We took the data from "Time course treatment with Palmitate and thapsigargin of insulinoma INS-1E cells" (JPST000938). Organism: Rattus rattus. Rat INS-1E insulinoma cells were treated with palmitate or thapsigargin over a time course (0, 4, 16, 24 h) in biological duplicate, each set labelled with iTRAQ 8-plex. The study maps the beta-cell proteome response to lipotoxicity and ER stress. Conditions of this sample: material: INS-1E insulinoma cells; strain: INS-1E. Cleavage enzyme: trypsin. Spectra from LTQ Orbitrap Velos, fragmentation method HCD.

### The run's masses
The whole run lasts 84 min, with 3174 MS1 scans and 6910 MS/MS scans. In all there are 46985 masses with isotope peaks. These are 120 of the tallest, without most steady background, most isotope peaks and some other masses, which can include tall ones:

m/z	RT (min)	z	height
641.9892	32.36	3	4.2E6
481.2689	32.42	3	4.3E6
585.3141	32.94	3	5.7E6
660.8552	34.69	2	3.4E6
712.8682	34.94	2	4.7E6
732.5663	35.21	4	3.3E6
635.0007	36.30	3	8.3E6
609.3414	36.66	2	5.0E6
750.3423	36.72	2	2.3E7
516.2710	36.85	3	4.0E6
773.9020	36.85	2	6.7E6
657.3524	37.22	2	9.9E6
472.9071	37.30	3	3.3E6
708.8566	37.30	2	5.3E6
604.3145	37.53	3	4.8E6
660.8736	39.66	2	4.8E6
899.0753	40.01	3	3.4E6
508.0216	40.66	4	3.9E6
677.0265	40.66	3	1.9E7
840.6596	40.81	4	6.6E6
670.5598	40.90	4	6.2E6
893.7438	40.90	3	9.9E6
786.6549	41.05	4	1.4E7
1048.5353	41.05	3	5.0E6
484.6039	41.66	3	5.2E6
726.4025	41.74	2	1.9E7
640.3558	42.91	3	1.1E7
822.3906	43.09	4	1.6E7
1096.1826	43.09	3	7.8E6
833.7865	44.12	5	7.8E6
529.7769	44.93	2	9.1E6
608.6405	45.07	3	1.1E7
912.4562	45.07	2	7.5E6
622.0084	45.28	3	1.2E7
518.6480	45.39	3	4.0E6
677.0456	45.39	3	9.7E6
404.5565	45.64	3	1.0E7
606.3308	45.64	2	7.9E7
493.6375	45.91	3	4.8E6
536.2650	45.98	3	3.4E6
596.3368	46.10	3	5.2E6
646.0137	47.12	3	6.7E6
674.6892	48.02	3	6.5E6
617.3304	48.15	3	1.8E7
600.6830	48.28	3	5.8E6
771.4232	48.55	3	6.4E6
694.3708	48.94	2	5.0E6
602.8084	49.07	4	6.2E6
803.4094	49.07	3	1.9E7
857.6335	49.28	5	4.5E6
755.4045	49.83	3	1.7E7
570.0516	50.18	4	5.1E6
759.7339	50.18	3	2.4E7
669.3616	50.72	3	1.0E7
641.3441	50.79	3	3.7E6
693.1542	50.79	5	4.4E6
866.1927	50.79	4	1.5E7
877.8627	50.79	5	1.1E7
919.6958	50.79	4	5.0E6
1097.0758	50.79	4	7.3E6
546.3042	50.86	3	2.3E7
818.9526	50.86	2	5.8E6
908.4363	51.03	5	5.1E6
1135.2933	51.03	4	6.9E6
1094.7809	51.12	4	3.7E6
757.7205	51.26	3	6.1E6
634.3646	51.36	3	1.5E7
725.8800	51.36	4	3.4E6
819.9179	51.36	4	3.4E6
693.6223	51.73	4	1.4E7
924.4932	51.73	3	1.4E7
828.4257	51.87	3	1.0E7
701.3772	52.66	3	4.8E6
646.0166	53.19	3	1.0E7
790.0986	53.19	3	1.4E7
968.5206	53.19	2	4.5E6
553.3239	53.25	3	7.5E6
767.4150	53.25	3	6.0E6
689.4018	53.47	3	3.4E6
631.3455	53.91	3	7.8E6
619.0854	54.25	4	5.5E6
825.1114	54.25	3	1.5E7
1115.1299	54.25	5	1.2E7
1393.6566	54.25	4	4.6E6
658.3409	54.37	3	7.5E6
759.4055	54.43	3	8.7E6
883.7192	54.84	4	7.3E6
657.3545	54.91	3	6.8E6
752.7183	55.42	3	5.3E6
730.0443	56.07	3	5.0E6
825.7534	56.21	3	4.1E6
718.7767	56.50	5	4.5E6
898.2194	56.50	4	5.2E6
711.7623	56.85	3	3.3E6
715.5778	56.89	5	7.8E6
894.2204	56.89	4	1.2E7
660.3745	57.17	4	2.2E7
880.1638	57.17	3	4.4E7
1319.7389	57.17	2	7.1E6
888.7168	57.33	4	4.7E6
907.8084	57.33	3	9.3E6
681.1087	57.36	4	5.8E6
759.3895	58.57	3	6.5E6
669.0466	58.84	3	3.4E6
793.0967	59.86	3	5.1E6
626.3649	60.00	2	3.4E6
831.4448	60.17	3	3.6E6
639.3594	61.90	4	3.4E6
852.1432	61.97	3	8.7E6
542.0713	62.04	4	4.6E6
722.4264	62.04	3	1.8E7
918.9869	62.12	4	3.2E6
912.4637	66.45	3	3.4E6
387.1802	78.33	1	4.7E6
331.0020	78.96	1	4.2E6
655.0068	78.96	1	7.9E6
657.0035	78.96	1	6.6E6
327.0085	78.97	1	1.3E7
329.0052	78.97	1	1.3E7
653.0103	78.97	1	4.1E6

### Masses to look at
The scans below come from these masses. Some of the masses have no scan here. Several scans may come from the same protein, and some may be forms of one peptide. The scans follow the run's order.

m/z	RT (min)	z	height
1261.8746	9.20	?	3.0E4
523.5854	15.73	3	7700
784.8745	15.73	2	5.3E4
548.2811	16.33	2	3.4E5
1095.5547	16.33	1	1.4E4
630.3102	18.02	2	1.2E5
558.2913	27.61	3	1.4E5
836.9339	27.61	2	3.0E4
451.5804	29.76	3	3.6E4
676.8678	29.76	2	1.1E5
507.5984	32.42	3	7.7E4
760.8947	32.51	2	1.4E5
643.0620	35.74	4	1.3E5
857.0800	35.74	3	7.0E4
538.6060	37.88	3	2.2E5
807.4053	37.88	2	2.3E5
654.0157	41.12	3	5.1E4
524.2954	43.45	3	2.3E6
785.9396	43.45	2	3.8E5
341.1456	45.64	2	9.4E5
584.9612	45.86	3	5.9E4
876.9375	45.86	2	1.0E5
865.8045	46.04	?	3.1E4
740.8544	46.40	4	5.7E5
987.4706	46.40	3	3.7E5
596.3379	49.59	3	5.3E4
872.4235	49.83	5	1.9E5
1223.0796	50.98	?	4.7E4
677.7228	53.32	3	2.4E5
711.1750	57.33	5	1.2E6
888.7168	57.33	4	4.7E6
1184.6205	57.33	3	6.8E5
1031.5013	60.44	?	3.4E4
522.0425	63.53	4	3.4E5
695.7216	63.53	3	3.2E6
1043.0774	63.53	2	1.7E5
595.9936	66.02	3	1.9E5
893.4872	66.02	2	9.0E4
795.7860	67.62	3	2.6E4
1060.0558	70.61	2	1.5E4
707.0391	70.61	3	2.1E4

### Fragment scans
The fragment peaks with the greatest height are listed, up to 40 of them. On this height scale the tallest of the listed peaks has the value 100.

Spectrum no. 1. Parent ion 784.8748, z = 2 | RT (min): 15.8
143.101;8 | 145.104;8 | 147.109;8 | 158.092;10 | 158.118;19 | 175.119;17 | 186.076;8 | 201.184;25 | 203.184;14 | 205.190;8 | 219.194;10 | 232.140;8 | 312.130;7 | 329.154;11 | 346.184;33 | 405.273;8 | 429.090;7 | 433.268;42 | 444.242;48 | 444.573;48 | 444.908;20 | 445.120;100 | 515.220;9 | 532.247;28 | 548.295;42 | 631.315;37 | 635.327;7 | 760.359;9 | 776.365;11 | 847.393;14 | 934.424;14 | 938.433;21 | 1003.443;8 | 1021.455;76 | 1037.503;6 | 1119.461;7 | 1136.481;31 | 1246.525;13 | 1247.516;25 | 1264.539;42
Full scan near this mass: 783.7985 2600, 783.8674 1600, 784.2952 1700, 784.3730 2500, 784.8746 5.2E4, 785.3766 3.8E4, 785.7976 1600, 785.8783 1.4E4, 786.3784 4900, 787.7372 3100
ID: [iTRAQ8plex]-QDSSSEVGENGR [99%]
Peak annotations: 175.12 -> y_1, 232.14 -> y_2, 346.18 -> y_3, 532.25 -> y_5, 631.32 -> y_6, 760.36 -> y_7, 847.39 -> y_8, 934.42 -> y_9, 1021.46 -> y_10, 1136.48 -> y_11, 433.27 -> b_1, 548.30 -> b_2, 635.33 -> b_3, 938.43 -> b_6, 1037.50 -> b_7, 158.09 -> y_1-NH3, 329.15 -> y_3-NH3, 515.22 -> y_5-NH3, 1003.44 -> y_10-H2O, 1119.46 -> y_11-NH3, 405.27 -> a_1, 776.37 -> p-NH3^2+

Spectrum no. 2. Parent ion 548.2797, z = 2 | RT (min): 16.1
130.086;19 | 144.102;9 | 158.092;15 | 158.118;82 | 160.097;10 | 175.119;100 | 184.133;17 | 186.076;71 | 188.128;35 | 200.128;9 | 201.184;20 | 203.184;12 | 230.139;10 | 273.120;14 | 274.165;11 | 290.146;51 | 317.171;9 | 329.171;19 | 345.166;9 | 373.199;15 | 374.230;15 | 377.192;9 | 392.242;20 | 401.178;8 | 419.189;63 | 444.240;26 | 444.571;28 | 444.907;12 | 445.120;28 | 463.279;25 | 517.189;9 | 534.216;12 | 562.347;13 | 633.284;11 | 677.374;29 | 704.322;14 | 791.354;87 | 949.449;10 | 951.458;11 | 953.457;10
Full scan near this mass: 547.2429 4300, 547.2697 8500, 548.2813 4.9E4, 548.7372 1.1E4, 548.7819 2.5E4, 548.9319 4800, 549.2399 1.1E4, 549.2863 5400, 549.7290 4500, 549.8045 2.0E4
ID: [iTRAQ8plex]-SAVDEDR [99%]
Peak annotations: 175.12 -> y_1, 290.15 -> y_2, 419.19 -> y_3, 534.22 -> y_4, 633.28 -> y_5, 704.32 -> y_6, 392.24 -> b_1, 463.28 -> b_2, 562.35 -> b_3, 677.37 -> b_4, 158.09 -> y_1-NH3, 273.12 -> y_2-NH3, 401.18 -> y_3-H2O, 517.19 -> y_4-NH3

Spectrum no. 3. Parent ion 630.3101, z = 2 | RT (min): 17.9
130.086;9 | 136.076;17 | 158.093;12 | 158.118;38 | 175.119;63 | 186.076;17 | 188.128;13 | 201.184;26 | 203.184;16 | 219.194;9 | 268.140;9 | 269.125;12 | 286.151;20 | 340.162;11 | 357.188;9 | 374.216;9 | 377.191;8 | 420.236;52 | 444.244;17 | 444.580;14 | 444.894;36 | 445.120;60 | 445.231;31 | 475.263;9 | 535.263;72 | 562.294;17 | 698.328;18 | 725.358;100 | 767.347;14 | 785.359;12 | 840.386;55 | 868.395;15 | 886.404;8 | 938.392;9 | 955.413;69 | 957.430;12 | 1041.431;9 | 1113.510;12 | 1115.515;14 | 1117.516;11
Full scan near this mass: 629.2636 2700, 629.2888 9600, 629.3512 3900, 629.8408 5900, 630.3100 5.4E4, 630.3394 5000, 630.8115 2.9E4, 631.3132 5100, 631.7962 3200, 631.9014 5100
ID: [iTRAQ8plex]-DDYSTAQR [99%]
Peak annotations: 175.12 -> y_1, 374.22 -> y_3, 475.26 -> y_4, 562.29 -> y_5, 725.36 -> y_6, 840.39 -> y_7, 420.24 -> b_1, 535.26 -> b_2, 698.33 -> b_3, 785.36 -> b_4, 886.40 -> b_5, 957.43 -> b_6, 158.09 -> y_1-NH3, 286.15 -> y_2-NH3, 357.19 -> y_3-NH3, 767.35 -> b_4-H2O, 868.40 -> b_5-H2O, 136.08 -> imm(Y)

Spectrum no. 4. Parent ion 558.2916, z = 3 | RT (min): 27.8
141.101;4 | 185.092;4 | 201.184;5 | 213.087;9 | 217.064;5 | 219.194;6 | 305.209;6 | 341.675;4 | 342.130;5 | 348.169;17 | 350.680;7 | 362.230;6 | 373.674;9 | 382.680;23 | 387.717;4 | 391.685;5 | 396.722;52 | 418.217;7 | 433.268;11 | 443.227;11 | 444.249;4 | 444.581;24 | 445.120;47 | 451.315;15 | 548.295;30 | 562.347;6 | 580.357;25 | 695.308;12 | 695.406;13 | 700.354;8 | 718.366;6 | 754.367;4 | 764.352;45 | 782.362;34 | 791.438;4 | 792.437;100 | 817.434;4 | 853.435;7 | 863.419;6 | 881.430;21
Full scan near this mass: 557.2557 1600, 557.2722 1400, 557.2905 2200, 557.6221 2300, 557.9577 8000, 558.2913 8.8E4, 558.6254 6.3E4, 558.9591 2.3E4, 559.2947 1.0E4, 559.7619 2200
ID: [iTRAQ8plex]-GADM[Oxidation]SVPDEK[iTRAQ8plex] [99%]
Peak annotations: 451.32 -> y_1, 580.36 -> y_2, 792.44 -> y_4, 396.72 -> y_4^2+, 362.23 -> b_1, 433.27 -> b_2, 548.30 -> b_3, 782.36 -> b_5, 881.43 -> b_6, 562.35 -> y_2-H2O, 387.72 -> y_4-H2O^2+, 718.37 -> b_5-CH4SO, 764.35 -> b_5-H2O, 817.43 -> b_6-CH4SO, 863.42 -> b_6-H2O, 754.37 -> a_5, 853.44 -> a_6, 185.09 -> internal PD-CO, 213.09 -> internal PD, 342.13 -> internal PDE, 305.21 -> whole tag

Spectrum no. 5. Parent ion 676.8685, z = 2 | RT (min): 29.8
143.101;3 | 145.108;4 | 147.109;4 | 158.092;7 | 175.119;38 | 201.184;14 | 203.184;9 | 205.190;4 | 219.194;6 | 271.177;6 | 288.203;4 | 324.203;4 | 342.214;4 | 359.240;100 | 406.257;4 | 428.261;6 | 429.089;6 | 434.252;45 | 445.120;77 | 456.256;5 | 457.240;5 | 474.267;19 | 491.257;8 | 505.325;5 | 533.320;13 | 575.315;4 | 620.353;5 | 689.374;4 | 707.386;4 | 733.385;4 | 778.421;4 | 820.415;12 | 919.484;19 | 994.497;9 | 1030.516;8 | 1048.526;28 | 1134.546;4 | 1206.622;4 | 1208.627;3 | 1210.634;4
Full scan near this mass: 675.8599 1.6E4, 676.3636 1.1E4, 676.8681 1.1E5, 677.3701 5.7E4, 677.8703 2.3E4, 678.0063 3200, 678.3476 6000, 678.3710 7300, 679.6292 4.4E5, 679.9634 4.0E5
ID: [iTRAQ8plex]-EVSSATN[Deamidated]ALR [99%]
Peak annotations: 175.12 -> y_1, 288.20 -> y_2, 359.24 -> y_3, 474.27 -> y_4, 575.32 -> y_5, 733.39 -> y_7, 820.42 -> y_8, 919.48 -> y_9, 434.25 -> b_1, 533.32 -> b_2, 620.35 -> b_3, 707.39 -> b_4, 778.42 -> b_5, 994.50 -> b_7, 158.09 -> y_1-NH3, 271.18 -> y_2-NH3, 342.21 -> y_3-NH3, 456.26 -> y_4-H2O, 457.24 -> y_4-NH3, 689.37 -> b_4-H2O, 406.26 -> a_1, 505.33 -> a_2

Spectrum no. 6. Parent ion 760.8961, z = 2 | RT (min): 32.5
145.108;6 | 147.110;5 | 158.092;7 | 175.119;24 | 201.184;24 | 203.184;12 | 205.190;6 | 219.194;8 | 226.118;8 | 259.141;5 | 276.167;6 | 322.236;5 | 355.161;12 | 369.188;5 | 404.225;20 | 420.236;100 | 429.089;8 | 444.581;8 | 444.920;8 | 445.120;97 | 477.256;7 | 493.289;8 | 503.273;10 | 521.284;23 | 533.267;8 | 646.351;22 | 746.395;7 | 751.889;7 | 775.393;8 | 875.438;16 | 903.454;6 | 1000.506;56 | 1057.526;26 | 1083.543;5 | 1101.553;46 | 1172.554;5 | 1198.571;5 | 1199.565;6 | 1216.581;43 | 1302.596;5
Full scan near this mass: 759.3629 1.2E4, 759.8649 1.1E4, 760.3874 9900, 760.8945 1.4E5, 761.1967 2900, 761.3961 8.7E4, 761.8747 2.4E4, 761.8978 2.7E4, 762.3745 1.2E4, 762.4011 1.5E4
ID: [iTRAQ8plex]-DTPQELEQTR [99%]
Peak annotations: 175.12 -> y_1, 276.17 -> y_2, 404.23 -> y_3, 533.27 -> y_4, 646.35 -> y_5, 775.39 -> y_6, 903.45 -> y_7, 1000.51 -> y_8, 1101.55 -> y_9, 420.24 -> b_1, 521.28 -> b_2, 746.40 -> b_4, 875.44 -> b_5, 158.09 -> y_1-NH3, 259.14 -> y_2-NH3, 1083.54 -> y_9-H2O, 503.27 -> b_2-H2O, 493.29 -> a_2, 751.89 -> p-H2O^2+, 226.12 -> internal PQ, 355.16 -> internal PQE

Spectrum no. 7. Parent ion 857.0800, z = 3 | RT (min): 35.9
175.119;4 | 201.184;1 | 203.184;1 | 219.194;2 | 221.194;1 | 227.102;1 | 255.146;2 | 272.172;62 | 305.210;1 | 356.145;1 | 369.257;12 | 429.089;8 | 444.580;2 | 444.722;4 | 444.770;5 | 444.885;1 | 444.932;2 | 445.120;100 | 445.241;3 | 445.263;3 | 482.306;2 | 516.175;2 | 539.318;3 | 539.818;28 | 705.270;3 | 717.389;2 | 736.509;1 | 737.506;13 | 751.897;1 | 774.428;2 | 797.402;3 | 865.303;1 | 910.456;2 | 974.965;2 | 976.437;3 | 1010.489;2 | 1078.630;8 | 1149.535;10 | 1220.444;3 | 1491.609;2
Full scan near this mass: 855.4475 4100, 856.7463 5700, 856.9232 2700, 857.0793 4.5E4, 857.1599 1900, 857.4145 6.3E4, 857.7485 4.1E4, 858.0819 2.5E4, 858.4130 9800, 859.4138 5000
ID: [iTRAQ8plex]-K[iTRAQ8plex]PEDPEEC[Carbamidomethyl]PEEAYDPR [99%]
Peak annotations: 175.12 -> y_1, 272.17 -> y_2, 976.44 -> y_8, 1491.61 -> y_12, 737.51 -> b_1, 369.26 -> b_1^2+, 482.31 -> b_3^2+, 1078.63 -> b_4, 539.82 -> b_4^2+, 717.39 -> b_7^2+, 797.40 -> b_8^2+, 910.46 -> b_10^2+, 974.97 -> b_11^2+, 1010.49 -> b_12^2+, 1149.54 -> b_14^2+, 255.15 -> y_2-NH3, 227.10 -> internal PE, 356.15 -> internal PEE, 516.18 -> internal PEEC[Carbamidomethyl], 705.27 -> internal PEEAYD, 305.21 -> whole tag

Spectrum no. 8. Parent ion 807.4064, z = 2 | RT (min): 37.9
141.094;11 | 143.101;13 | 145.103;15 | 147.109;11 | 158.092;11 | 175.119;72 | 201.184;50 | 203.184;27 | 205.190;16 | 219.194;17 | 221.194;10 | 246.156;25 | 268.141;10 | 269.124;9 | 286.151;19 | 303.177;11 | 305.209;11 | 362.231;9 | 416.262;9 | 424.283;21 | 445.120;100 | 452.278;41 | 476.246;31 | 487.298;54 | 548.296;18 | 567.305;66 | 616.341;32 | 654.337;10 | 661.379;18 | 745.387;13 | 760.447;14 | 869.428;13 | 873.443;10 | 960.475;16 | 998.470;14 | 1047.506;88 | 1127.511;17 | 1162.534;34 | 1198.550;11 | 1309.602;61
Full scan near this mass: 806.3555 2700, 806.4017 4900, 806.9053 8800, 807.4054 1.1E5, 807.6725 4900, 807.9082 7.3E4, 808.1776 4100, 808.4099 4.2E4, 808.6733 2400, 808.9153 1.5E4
ID: [iTRAQ8plex]-FDSSQEEALQR [99%]
Peak annotations: 175.12 -> y_1, 303.18 -> y_2, 416.26 -> y_3, 487.30 -> y_4, 616.34 -> y_5, 745.39 -> y_6, 873.44 -> y_7, 960.48 -> y_8, 1047.51 -> y_9, 1162.53 -> y_10, 452.28 -> b_1, 567.31 -> b_2, 654.34 -> b_3, 869.43 -> b_5, 998.47 -> b_6, 1127.51 -> b_7, 1198.55 -> b_8, 158.09 -> y_1-NH3, 286.15 -> y_2-NH3, 424.28 -> a_1, 305.21 -> whole tag

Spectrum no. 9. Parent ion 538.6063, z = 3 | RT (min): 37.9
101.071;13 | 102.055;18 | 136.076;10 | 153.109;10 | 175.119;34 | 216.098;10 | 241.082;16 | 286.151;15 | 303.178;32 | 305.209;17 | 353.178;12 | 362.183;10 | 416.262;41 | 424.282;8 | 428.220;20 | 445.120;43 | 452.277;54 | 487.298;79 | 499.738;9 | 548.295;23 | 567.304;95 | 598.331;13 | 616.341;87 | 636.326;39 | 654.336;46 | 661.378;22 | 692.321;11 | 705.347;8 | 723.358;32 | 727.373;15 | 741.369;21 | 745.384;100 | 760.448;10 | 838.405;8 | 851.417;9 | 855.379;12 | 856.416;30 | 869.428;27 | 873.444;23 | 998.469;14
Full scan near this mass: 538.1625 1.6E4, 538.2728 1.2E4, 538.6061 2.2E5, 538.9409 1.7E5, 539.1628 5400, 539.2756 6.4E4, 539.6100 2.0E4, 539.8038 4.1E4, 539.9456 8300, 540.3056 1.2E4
The same neutral mass as scan 8, in a different charge state and at about the same time. The peaks in common include that scan's b_6, y_1, y_2, y_3, y_4, y_5, y_6 and y_7.
ID: [iTRAQ8plex]-FDSSQEEALQR [99%]
Peak annotations: 175.12 -> y_1, 303.18 -> y_2, 416.26 -> y_3, 487.30 -> y_4, 616.34 -> y_5, 745.38 -> y_6, 873.44 -> y_7, 452.28 -> b_1, 567.30 -> b_2, 654.34 -> b_3, 741.37 -> b_4, 869.43 -> b_5, 998.47 -> b_6, 286.15 -> y_2-NH3, 598.33 -> y_5-H2O, 727.37 -> y_6-H2O, 856.42 -> y_7-NH3, 428.22 -> y_7-H2O^2+, 636.33 -> b_3-H2O, 723.36 -> b_4-H2O, 851.42 -> b_5-H2O, 424.28 -> a_1, 216.10 -> internal SQ, 101.07 -> imm(Q), 102.06 -> imm(E), 305.21 -> whole tag

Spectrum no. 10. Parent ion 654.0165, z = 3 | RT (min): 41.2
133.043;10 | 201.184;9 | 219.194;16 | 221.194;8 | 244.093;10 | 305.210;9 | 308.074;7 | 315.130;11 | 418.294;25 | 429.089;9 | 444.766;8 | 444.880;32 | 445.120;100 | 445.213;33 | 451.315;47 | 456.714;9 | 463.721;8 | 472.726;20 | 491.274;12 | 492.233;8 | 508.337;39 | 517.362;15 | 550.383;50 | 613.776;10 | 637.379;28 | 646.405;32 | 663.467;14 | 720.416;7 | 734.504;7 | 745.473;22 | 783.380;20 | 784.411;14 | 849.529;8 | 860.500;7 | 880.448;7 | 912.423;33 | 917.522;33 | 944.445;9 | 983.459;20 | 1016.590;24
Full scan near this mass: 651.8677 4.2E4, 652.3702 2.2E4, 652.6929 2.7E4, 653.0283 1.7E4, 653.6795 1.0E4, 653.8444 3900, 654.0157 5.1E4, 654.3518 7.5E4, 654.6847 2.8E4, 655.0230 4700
ID: [iTRAQ8plex]-GEYEEAQDAIVK[iTRAQ8plex] [90%]
Peak annotations: 451.32 -> y_1, 550.38 -> y_2, 663.47 -> y_3, 734.50 -> y_4, 849.53 -> y_5, 491.27 -> b_2, 783.38 -> b_4, 912.42 -> b_5, 983.46 -> b_6, 315.13 -> internal AQD, 305.21 -> whole tag

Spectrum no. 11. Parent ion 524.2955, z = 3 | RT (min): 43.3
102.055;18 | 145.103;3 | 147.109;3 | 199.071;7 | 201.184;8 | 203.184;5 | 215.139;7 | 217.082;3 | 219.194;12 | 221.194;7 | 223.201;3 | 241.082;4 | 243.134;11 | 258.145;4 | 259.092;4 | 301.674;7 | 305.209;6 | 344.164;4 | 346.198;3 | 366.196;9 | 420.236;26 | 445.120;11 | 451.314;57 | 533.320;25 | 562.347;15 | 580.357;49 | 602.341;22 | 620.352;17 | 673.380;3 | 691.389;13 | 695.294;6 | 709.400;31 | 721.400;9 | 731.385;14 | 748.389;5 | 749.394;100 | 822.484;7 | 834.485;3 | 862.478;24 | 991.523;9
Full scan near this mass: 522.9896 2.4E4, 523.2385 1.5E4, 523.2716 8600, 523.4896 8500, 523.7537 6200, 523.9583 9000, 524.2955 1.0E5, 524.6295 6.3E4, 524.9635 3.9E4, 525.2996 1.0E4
ID: [iTRAQ8plex]-DLSELEEK[iTRAQ8plex] [99%]
Peak annotations: 451.31 -> y_1, 580.36 -> y_2, 709.40 -> y_3, 822.48 -> y_4, 420.24 -> b_1, 533.32 -> b_2, 620.35 -> b_3, 749.39 -> b_4, 862.48 -> b_5, 991.52 -> b_6, 562.35 -> y_2-H2O, 691.39 -> y_3-H2O, 346.20 -> y_3-H2O^2+, 602.34 -> b_3-H2O, 731.39 -> b_4-H2O, 721.40 -> a_4, 834.49 -> a_5, 199.07 -> internal SE-H2O, 215.14 -> internal EL-CO, 217.08 -> internal SE, 241.08 -> internal EE-H2O, 243.13 -> internal EL, 259.09 -> internal EE, 102.06 -> imm(E), 305.21 -> whole tag

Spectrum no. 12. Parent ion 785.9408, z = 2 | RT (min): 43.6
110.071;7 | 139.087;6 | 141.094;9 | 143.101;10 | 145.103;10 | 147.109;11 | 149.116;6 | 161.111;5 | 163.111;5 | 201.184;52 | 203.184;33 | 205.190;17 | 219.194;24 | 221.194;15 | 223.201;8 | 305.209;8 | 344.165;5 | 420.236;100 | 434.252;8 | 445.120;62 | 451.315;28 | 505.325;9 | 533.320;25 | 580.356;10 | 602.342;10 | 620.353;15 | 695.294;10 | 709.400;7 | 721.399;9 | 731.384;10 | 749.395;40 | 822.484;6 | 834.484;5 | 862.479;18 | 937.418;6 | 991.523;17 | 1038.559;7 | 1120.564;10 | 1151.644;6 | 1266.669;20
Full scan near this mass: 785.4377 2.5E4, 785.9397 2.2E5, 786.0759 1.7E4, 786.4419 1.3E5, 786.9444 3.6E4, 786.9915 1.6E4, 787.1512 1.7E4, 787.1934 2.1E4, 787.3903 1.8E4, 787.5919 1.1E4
The same neutral mass as scan 11, in a different charge state and at about the same time. The peaks in common include scan 11's b_3, b_4, b_5, b_6, y_1, y_2, y_3 and y_4.
ID: [iTRAQ8plex]-DLSELEEK[iTRAQ8plex] [99%]
Peak annotations: 451.32 -> y_1, 580.36 -> y_2, 709.40 -> y_3, 822.48 -> y_4, 1038.56 -> y_6, 1151.64 -> y_7, 420.24 -> b_1, 533.32 -> b_2, 620.35 -> b_3, 749.40 -> b_4, 862.48 -> b_5, 991.52 -> b_6, 1120.56 -> b_7, 602.34 -> b_3-H2O, 731.38 -> b_4-H2O, 505.33 -> a_2, 721.40 -> a_4, 834.48 -> a_5, 305.21 -> whole tag

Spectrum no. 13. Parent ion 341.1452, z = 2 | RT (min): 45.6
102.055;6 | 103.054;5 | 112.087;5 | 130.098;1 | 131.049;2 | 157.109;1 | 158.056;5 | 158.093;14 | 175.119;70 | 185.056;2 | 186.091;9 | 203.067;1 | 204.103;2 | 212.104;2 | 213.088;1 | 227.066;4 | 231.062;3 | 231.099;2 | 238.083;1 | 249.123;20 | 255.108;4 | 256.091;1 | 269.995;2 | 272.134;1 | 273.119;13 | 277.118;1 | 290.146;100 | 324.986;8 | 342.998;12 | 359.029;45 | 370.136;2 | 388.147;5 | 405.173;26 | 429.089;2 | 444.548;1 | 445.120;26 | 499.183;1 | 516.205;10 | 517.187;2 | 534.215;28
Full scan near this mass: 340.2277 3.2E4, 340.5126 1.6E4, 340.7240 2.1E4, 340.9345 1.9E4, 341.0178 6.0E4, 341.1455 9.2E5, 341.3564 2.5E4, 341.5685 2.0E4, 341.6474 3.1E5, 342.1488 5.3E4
ID: unidentified

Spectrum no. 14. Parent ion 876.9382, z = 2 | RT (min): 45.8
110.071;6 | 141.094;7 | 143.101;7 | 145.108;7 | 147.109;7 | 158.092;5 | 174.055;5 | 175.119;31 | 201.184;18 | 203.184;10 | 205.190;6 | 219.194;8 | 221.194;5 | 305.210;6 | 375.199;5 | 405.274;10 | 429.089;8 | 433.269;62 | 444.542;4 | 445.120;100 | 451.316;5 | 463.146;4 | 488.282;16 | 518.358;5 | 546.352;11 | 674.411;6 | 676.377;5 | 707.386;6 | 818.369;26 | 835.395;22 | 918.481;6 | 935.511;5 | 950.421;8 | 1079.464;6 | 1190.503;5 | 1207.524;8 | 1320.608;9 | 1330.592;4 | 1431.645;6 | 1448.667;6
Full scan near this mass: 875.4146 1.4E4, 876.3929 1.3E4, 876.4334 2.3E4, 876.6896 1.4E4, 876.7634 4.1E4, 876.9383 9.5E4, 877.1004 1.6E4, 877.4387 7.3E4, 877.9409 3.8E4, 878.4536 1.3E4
ID: [iTRAQ8plex]-QIQEDW[Dioxidation]ELAER [90%]
Peak annotations: 175.12 -> y_1, 375.20 -> y_3, 488.28 -> y_4, 835.40 -> y_6, 950.42 -> y_7, 1079.46 -> y_8, 1207.52 -> y_9, 1320.61 -> y_10, 433.27 -> b_1, 546.35 -> b_2, 674.41 -> b_3, 918.48 -> b_5, 158.09 -> y_1-NH3, 818.37 -> y_6-NH3, 1190.50 -> y_9-NH3, 405.27 -> a_1, 518.36 -> a_2, 463.15 -> internal EDW[Dioxidation], 305.21 -> whole tag

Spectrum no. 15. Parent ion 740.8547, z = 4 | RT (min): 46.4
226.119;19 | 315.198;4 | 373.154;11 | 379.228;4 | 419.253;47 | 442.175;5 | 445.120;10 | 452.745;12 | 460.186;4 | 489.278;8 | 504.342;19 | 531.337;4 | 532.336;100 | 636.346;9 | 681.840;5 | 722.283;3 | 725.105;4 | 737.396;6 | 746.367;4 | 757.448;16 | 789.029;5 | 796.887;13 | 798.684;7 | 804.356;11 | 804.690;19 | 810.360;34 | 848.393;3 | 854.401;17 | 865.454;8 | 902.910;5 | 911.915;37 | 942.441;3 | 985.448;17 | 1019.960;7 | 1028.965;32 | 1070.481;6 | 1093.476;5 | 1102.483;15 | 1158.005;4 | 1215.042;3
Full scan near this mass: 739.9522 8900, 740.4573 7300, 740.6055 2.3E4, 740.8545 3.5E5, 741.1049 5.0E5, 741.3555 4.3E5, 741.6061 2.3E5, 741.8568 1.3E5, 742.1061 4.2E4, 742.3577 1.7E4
ID: [iTRAQ8plex]-NIPQM[Oxidation]SFDDTEREPDQTFSLNR [99%]
Peak annotations: 489.28 -> y_4, 636.35 -> y_5, 737.40 -> y_6, 865.45 -> y_7, 681.84 -> y_11^2+, 746.37 -> y_12^2+, 796.89 -> y_13^2+, 854.40 -> y_14^2+, 911.92 -> y_15^2+, 985.45 -> y_16^2+, 1028.97 -> y_17^2+, 1102.48 -> y_18^2+, 1215.04 -> y_20^2+, 810.36 -> y_20^3+, 419.25 -> b_1, 532.34 -> b_2, 757.45 -> b_4, 942.44 -> b_13^2+, 902.91 -> y_15-H2O^2+, 1019.96 -> y_17-H2O^2+, 1070.48 -> y_18-CH4SO^2+, 1093.48 -> y_18-H2O^2+, 1158.01 -> y_19-NH3^2+, 504.34 -> a_2, 226.12 -> internal PQ, 373.15 -> internal PQM[Oxidation], 460.19 -> internal PQM[Oxidation]S, 722.28 -> internal PQM[Oxidation]SFD

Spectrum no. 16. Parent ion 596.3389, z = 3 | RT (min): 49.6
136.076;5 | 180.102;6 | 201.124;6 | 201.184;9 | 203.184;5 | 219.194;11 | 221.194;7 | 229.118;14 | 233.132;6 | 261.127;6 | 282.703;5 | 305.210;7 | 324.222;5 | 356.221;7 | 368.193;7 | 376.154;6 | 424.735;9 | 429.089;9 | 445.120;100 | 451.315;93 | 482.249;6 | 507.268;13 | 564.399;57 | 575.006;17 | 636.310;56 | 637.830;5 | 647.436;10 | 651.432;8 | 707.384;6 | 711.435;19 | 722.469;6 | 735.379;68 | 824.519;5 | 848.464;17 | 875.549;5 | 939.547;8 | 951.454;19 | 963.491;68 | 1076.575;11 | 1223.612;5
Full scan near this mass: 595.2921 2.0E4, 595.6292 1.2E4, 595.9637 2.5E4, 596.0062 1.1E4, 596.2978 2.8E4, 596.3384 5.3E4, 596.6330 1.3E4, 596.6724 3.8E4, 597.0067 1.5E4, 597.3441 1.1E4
ID: [iTRAQ8plex]-SDEVIDLM[Oxidation]IK[iTRAQ8plex] [99%]
Peak annotations: 451.32 -> y_1, 564.40 -> y_2, 282.70 -> y_2^2+, 711.44 -> y_3, 356.22 -> y_3^2+, 824.52 -> y_4, 939.55 -> y_5, 507.27 -> b_2, 636.31 -> b_3, 735.38 -> b_4, 848.46 -> b_5, 963.49 -> b_6, 1076.58 -> b_7, 1223.61 -> b_8, 647.44 -> y_3-CH4SO, 324.22 -> y_3-CH4SO^2+, 875.55 -> y_5-CH4SO, 707.38 -> a_4, 575.01 -> p-CH4SO^3+, 201.12 -> internal EV-CO, 229.12 -> internal EV, 233.13 -> internal LM[Oxidation]-CO, 261.13 -> internal LM[Oxidation], 376.15 -> internal DLM[Oxidation], 305.21 -> whole tag

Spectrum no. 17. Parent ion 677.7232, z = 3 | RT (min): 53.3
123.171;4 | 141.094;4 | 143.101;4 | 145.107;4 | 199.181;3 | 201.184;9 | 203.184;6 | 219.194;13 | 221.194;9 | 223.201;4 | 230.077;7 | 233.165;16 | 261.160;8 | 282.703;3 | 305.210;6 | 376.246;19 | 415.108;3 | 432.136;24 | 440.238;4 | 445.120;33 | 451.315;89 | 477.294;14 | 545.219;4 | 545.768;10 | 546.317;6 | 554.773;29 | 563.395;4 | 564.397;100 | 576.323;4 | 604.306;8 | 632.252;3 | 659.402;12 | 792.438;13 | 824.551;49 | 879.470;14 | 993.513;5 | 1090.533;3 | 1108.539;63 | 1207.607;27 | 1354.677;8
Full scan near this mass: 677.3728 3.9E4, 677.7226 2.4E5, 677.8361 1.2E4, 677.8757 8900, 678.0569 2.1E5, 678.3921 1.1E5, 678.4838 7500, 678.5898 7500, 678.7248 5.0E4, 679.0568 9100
ID: [iTRAQ8plex]-ATSLN[Deamidated]SNDVFILK[iTRAQ8plex] [99%]
Peak annotations: 451.32 -> y_1, 564.40 -> y_2, 282.70 -> y_2^2+, 824.55 -> y_4, 376.25 -> b_1, 477.29 -> b_2, 792.44 -> b_5, 879.47 -> b_6, 993.51 -> b_7, 1108.54 -> b_8, 1207.61 -> b_9, 1354.68 -> b_10, 546.32 -> b_3-H2O, 659.40 -> b_4-H2O, 1090.53 -> b_8-H2O, 230.08 -> internal ND, 233.17 -> internal FI-CO, 261.16 -> internal FI, 432.14 -> internal N[Deamidated]SND, 305.21 -> whole tag

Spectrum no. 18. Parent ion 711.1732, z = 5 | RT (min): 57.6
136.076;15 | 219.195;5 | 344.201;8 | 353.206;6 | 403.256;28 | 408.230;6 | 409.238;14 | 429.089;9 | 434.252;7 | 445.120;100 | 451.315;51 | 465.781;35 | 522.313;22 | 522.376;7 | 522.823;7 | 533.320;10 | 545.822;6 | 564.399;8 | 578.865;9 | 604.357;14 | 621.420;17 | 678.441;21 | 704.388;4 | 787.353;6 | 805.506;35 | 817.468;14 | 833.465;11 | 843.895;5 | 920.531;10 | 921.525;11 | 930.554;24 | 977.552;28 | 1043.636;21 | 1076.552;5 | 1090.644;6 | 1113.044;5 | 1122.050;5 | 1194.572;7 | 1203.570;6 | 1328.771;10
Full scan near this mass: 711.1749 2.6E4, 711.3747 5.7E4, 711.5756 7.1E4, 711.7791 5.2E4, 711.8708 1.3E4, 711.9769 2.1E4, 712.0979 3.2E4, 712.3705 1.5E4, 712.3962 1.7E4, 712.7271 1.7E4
ID: [iTRAQ8plex]-EVATQPLTQDLLSHEDC[Carbamidomethyl]YILDQGGLK[iTRAQ8plex] [90%]
Peak annotations: 451.32 -> y_1, 564.40 -> y_2, 621.42 -> y_3, 678.44 -> y_4, 921.53 -> y_6, 434.25 -> b_1, 533.32 -> b_2, 604.36 -> b_3, 833.47 -> b_5, 1194.57 -> b_18-NH3^2+, 136.08 -> imm(Y)
Another precursor seems to contribute: [iTRAQ8plex]-GDINILLIGDPSVAK[iTRAQ8plex], charge 3, m/z 711.76; its peaks: 704.39 -> b_4, 805.51 -> y_5, 817.47 -> b_5, 920.53 -> y_6, 930.55 -> b_6, 977.55 -> y_7, 1043.64 -> b_7, 1090.64 -> y_8, 1328.77 -> b_10

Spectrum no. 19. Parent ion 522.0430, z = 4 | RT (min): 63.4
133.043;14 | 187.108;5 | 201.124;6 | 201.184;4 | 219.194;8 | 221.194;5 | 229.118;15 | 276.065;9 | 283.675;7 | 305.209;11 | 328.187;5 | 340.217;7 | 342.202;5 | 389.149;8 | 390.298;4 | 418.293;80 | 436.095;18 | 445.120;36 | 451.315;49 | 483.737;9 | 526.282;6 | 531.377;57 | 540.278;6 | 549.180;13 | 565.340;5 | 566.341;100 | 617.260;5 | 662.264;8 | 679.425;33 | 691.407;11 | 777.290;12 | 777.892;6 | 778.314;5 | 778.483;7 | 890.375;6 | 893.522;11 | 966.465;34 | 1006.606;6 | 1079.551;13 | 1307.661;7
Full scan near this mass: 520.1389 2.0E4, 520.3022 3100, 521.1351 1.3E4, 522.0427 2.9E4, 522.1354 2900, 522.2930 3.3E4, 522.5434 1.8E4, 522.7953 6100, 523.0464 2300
ID: [iTRAQ8plex]-LIC[Carbamidomethyl]C[Carbamidomethyl]DILDVLDK[iTRAQ8plex] [99%]
Peak annotations: 451.32 -> y_1, 566.34 -> y_2, 283.68 -> y_2^2+, 679.43 -> y_3, 340.22 -> y_3^2+, 778.48 -> y_4, 893.52 -> y_5, 1006.61 -> y_6, 777.89 -> y_10^2+, 418.29 -> b_1, 531.38 -> b_2, 691.41 -> b_3, 966.47 -> b_5, 1079.55 -> b_6, 1307.66 -> b_8, 390.30 -> a_1, 201.12 -> internal DI-CO, 229.12 -> internal DI, 276.07 -> internal C[Carbamidomethyl]D, 328.19 -> internal LDV, 342.20 -> internal DIL, 389.15 -> internal C[Carbamidomethyl]DI, 436.10 -> internal C[Carbamidomethyl]C[Carbamidomethyl]D, 549.18 -> internal IC[Carbamidomethyl]C[Carbamidomethyl]D, 133.04 -> imm(C(cam)), 305.21 -> whole tag

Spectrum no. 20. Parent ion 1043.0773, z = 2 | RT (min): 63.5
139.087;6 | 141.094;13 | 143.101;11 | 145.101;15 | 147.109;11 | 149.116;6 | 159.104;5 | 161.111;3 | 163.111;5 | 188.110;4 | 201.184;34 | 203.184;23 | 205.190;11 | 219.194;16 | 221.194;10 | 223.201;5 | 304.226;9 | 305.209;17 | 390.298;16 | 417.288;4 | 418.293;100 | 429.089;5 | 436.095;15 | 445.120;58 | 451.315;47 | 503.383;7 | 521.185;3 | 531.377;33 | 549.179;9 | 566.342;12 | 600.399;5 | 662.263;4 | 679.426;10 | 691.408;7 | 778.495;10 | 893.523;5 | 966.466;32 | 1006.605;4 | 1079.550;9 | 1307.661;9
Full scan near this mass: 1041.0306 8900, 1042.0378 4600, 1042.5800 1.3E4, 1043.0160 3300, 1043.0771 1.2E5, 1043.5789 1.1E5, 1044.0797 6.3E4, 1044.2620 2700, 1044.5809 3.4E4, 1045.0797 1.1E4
The same neutral mass as scan 19, in a different charge state and at about the same time. Shared peaks include that scan's b_6, b_8, y_1, y_2, y_3, y_4, y_5 and y_6.
ID: [iTRAQ8plex]-LIC[Carbamidomethyl]C[Carbamidomethyl]DILDVLDK[iTRAQ8plex] [99%]
Peak annotations: 451.32 -> y_1, 566.34 -> y_2, 679.43 -> y_3, 778.50 -> y_4, 893.52 -> y_5, 1006.61 -> y_6, 418.29 -> b_1, 531.38 -> b_2, 691.41 -> b_3, 966.47 -> b_5, 1079.55 -> b_6, 1307.66 -> b_8, 390.30 -> a_1, 503.38 -> a_2, 436.10 -> internal C[Carbamidomethyl]C[Carbamidomethyl]D, 549.18 -> internal IC[Carbamidomethyl]C[Carbamidomethyl]D, 305.21 -> whole tag

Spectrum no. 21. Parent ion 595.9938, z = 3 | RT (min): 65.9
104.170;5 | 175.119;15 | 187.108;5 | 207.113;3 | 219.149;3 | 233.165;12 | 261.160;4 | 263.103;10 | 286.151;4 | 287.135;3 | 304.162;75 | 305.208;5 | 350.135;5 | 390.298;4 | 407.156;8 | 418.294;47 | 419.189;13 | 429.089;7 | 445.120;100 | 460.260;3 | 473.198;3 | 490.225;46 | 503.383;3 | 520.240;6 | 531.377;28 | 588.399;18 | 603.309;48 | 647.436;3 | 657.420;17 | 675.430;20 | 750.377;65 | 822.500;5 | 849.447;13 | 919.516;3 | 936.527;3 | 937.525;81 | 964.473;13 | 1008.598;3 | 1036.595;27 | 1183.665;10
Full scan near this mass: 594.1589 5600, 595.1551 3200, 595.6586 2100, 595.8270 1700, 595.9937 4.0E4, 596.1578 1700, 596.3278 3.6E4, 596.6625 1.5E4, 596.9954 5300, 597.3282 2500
ID: [iTRAQ8plex]-LLGSFDVFIADER [99%]
Peak annotations: 175.12 -> y_1, 304.16 -> y_2, 419.19 -> y_3, 490.23 -> y_4, 603.31 -> y_5, 750.38 -> y_6, 849.45 -> y_7, 964.47 -> y_8, 418.29 -> b_1, 531.38 -> b_2, 588.40 -> b_3, 675.43 -> b_4, 822.50 -> b_5, 937.53 -> b_6, 1036.60 -> b_7, 1183.67 -> b_8, 286.15 -> y_2-H2O, 287.14 -> y_2-NH3, 473.20 -> y_4-NH3, 657.42 -> b_4-H2O, 919.52 -> b_6-H2O, 390.30 -> a_1, 503.38 -> a_2, 647.44 -> a_4, 1008.60 -> a_7, 233.17 -> internal FI-CO, 261.16 -> internal FI, 263.10 -> internal FD, 350.14 -> internal SFD, 407.16 -> internal GSFD, 305.21 -> whole tag

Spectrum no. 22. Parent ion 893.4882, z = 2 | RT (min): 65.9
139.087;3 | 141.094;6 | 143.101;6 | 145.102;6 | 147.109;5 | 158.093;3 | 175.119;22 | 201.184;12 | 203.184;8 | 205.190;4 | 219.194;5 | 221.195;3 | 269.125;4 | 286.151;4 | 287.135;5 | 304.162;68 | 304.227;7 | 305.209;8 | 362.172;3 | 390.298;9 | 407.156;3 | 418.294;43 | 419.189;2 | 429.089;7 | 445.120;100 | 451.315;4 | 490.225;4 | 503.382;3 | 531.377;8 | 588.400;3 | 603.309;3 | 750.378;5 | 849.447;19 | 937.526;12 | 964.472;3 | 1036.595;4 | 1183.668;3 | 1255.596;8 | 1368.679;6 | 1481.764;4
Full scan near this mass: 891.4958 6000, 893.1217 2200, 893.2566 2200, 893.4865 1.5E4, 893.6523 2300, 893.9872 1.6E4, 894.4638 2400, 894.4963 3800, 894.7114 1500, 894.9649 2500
Same neutral mass as scan 21, at another charge and at about the same time. The peaks in common include that scan's y_1, y_2, y_3, y_4, y_5, y_6, y_7 and y_8.
ID: [iTRAQ8plex]-LLGSFDVFIADER [99%]
Peak annotations: 175.12 -> y_1, 304.16 -> y_2, 419.19 -> y_3, 490.23 -> y_4, 603.31 -> y_5, 750.38 -> y_6, 849.45 -> y_7, 964.47 -> y_8, 1255.60 -> y_11, 1368.68 -> y_12, 418.29 -> b_1, 531.38 -> b_2, 588.40 -> b_3, 937.53 -> b_6, 1036.60 -> b_7, 1183.67 -> b_8, 158.09 -> y_1-NH3, 286.15 -> y_2-H2O, 287.14 -> y_2-NH3, 390.30 -> a_1, 503.38 -> a_2, 362.17 -> internal FDV, 407.16 -> internal GSFD, 305.21 -> whole tag

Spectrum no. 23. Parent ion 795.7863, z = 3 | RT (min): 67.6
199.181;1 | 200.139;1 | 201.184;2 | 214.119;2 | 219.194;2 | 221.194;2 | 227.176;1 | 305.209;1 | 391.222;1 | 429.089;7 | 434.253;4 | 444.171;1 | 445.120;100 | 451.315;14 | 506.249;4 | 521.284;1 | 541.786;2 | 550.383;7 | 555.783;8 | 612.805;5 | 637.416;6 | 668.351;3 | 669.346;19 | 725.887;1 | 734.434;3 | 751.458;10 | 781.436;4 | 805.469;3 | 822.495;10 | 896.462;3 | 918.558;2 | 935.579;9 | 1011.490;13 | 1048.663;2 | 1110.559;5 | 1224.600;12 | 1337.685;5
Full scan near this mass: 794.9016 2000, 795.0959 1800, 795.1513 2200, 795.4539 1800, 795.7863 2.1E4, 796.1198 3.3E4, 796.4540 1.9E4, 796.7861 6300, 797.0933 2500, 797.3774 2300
ID: [iTRAQ8plex]-ESFLDDVNLILANSVK[iTRAQ8plex] [99%]
Peak annotations: 451.32 -> y_1, 550.38 -> y_2, 637.42 -> y_3, 751.46 -> y_4, 822.50 -> y_5, 935.58 -> y_6, 1048.66 -> y_7, 434.25 -> b_1, 521.28 -> b_2, 668.35 -> b_3, 781.44 -> b_4, 896.46 -> b_5, 1011.49 -> b_6, 1110.56 -> b_7, 1224.60 -> b_8, 1337.69 -> b_9, 734.43 -> y_4-NH3, 805.47 -> y_5-NH3, 918.56 -> y_6-NH3, 199.18 -> internal LI-CO, 214.12 -> internal VN, 227.18 -> internal LI, 444.17 -> internal DDVN, 305.21 -> whole tag

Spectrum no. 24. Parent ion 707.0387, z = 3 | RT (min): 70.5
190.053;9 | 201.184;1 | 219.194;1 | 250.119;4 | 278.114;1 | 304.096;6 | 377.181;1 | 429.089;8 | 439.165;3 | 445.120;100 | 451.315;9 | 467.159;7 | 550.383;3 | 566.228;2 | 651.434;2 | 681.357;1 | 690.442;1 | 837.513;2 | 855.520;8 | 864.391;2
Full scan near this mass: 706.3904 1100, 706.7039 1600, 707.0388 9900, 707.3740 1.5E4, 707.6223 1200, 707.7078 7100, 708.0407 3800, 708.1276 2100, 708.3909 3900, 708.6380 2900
ID: [Acetyl]-M[Oxidation]NYVGQLAETVFGTVK[iTRAQ8plex] [99%]
Peak annotations: 451.32 -> y_1, 550.38 -> y_2, 651.43 -> y_3, 855.52 -> y_5, 190.05 -> b_1, 304.10 -> b_2, 467.16 -> b_3, 566.23 -> b_4, 864.39 -> b_7, 690.44 -> y_4-H2O, 837.51 -> y_5-H2O, 439.17 -> a_3, 377.18 -> internal NYV

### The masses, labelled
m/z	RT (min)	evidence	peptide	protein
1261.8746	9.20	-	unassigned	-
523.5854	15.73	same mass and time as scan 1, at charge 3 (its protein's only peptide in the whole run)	[iTRAQ8plex]-QDSSSEVGENGR	Usp24 (rests on one peptide)
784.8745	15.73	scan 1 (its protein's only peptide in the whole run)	[iTRAQ8plex]-QDSSSEVGENGR	Usp24 (rests on one peptide)
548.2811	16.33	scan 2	[iTRAQ8plex]-SAVDEDR	Cul2
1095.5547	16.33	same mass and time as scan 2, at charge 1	[iTRAQ8plex]-SAVDEDR	Cul2
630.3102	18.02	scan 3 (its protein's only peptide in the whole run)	[iTRAQ8plex]-DDYSTAQR	Pcid2 (rests on one peptide)
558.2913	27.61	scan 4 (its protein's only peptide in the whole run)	[iTRAQ8plex]-GADM[Oxidation]SVPDEK[iTRAQ8plex]	Ankfy1 (rests on one peptide)
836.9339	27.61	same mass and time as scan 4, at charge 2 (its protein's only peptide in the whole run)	[iTRAQ8plex]-GADM[Oxidation]SVPDEK[iTRAQ8plex]	Ankfy1 (rests on one peptide)
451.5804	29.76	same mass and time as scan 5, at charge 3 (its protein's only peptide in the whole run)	[iTRAQ8plex]-EVSSATN[Deamidated]ALR	Snrpa (rests on one peptide)
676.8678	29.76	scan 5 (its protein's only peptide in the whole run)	[iTRAQ8plex]-EVSSATN[Deamidated]ALR	Snrpa (rests on one peptide)
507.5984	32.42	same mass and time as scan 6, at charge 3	[iTRAQ8plex]-DTPQELEQTR	Cul2
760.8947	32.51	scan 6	[iTRAQ8plex]-DTPQELEQTR	Cul2
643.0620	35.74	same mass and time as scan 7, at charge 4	[iTRAQ8plex]-K[iTRAQ8plex]PEDPEEC[Carbamidomethyl]PEEAYDPR	Psme3ip1
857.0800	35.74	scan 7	[iTRAQ8plex]-K[iTRAQ8plex]PEDPEEC[Carbamidomethyl]PEEAYDPR	Psme3ip1
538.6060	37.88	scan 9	[iTRAQ8plex]-FDSSQEEALQR	Rrp12
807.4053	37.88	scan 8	[iTRAQ8plex]-FDSSQEEALQR	Rrp12
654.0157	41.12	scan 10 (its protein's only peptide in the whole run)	[iTRAQ8plex]-GEYEEAQDAIVK[iTRAQ8plex]	Msh2 (rests on one peptide)
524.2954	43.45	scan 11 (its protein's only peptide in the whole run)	[iTRAQ8plex]-DLSELEEK[iTRAQ8plex]	Lcmt1 (rests on one peptide)
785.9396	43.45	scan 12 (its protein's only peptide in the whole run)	[iTRAQ8plex]-DLSELEEK[iTRAQ8plex]	Lcmt1 (rests on one peptide)
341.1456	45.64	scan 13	unassigned	-
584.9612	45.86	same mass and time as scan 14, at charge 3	[iTRAQ8plex]-QIQEDW[Dioxidation]ELAER	Rabgef1
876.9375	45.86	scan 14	[iTRAQ8plex]-QIQEDW[Dioxidation]ELAER	Rabgef1
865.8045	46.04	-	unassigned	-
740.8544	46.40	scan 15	[iTRAQ8plex]-NIPQM[Oxidation]SFDDTEREPDQTFSLNR	Pithd1
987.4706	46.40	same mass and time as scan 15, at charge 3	[iTRAQ8plex]-NIPQM[Oxidation]SFDDTEREPDQTFSLNR	Pithd1
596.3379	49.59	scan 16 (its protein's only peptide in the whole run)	[iTRAQ8plex]-SDEVIDLM[Oxidation]IK[iTRAQ8plex]	Phf10 (rests on one peptide)
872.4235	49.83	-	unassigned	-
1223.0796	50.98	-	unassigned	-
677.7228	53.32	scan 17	[iTRAQ8plex]-ATSLN[Deamidated]SNDVFILK[iTRAQ8plex]	Vil1
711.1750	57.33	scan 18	[iTRAQ8plex]-EVATQPLTQDLLSHEDC[Carbamidomethyl]YILDQGGLK[iTRAQ8plex]	Vil1
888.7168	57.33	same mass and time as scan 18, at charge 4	[iTRAQ8plex]-EVATQPLTQDLLSHEDC[Carbamidomethyl]YILDQGGLK[iTRAQ8plex]	Vil1
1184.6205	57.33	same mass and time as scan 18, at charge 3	[iTRAQ8plex]-EVATQPLTQDLLSHEDC[Carbamidomethyl]YILDQGGLK[iTRAQ8plex]	Vil1
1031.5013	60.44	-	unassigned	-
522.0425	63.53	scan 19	[iTRAQ8plex]-LIC[Carbamidomethyl]C[Carbamidomethyl]DILDVLDK[iTRAQ8plex]	Ywhae
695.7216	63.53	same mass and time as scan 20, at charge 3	[iTRAQ8plex]-LIC[Carbamidomethyl]C[Carbamidomethyl]DILDVLDK[iTRAQ8plex]	Ywhae
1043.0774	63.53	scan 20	[iTRAQ8plex]-LIC[Carbamidomethyl]C[Carbamidomethyl]DILDVLDK[iTRAQ8plex]	Ywhae
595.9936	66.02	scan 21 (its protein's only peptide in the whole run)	[iTRAQ8plex]-LLGSFDVFIADER	Rsl1d1 (rests on one peptide)
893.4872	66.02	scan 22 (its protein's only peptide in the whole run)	[iTRAQ8plex]-LLGSFDVFIADER	Rsl1d1 (rests on one peptide)
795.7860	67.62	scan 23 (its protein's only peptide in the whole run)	[iTRAQ8plex]-ESFLDDVNLILANSVK[iTRAQ8plex]	Taf1 (rests on one peptide)
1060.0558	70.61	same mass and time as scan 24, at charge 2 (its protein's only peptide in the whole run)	[Acetyl]-M[Oxidation]NYVGQLAETVFGTVK[iTRAQ8plex]	Lpin3 (rests on one peptide)
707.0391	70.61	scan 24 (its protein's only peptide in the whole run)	[Acetyl]-M[Oxidation]NYVGQLAETVFGTVK[iTRAQ8plex]	Lpin3 (rests on one peptide)

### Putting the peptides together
- Scans 2 and 6: 2 peptides of Cullin 2 (Cul2, D4A0H4, Rattus norvegicus). These scans cover residues 660-676 of its 745 residues.
- Scans 17 and 18: 2 peptides of Villin-1 (Vil1, A6JVU7, Rattus norvegicus). These scans cover residues 269-294 and 537-549 of its 827 residues.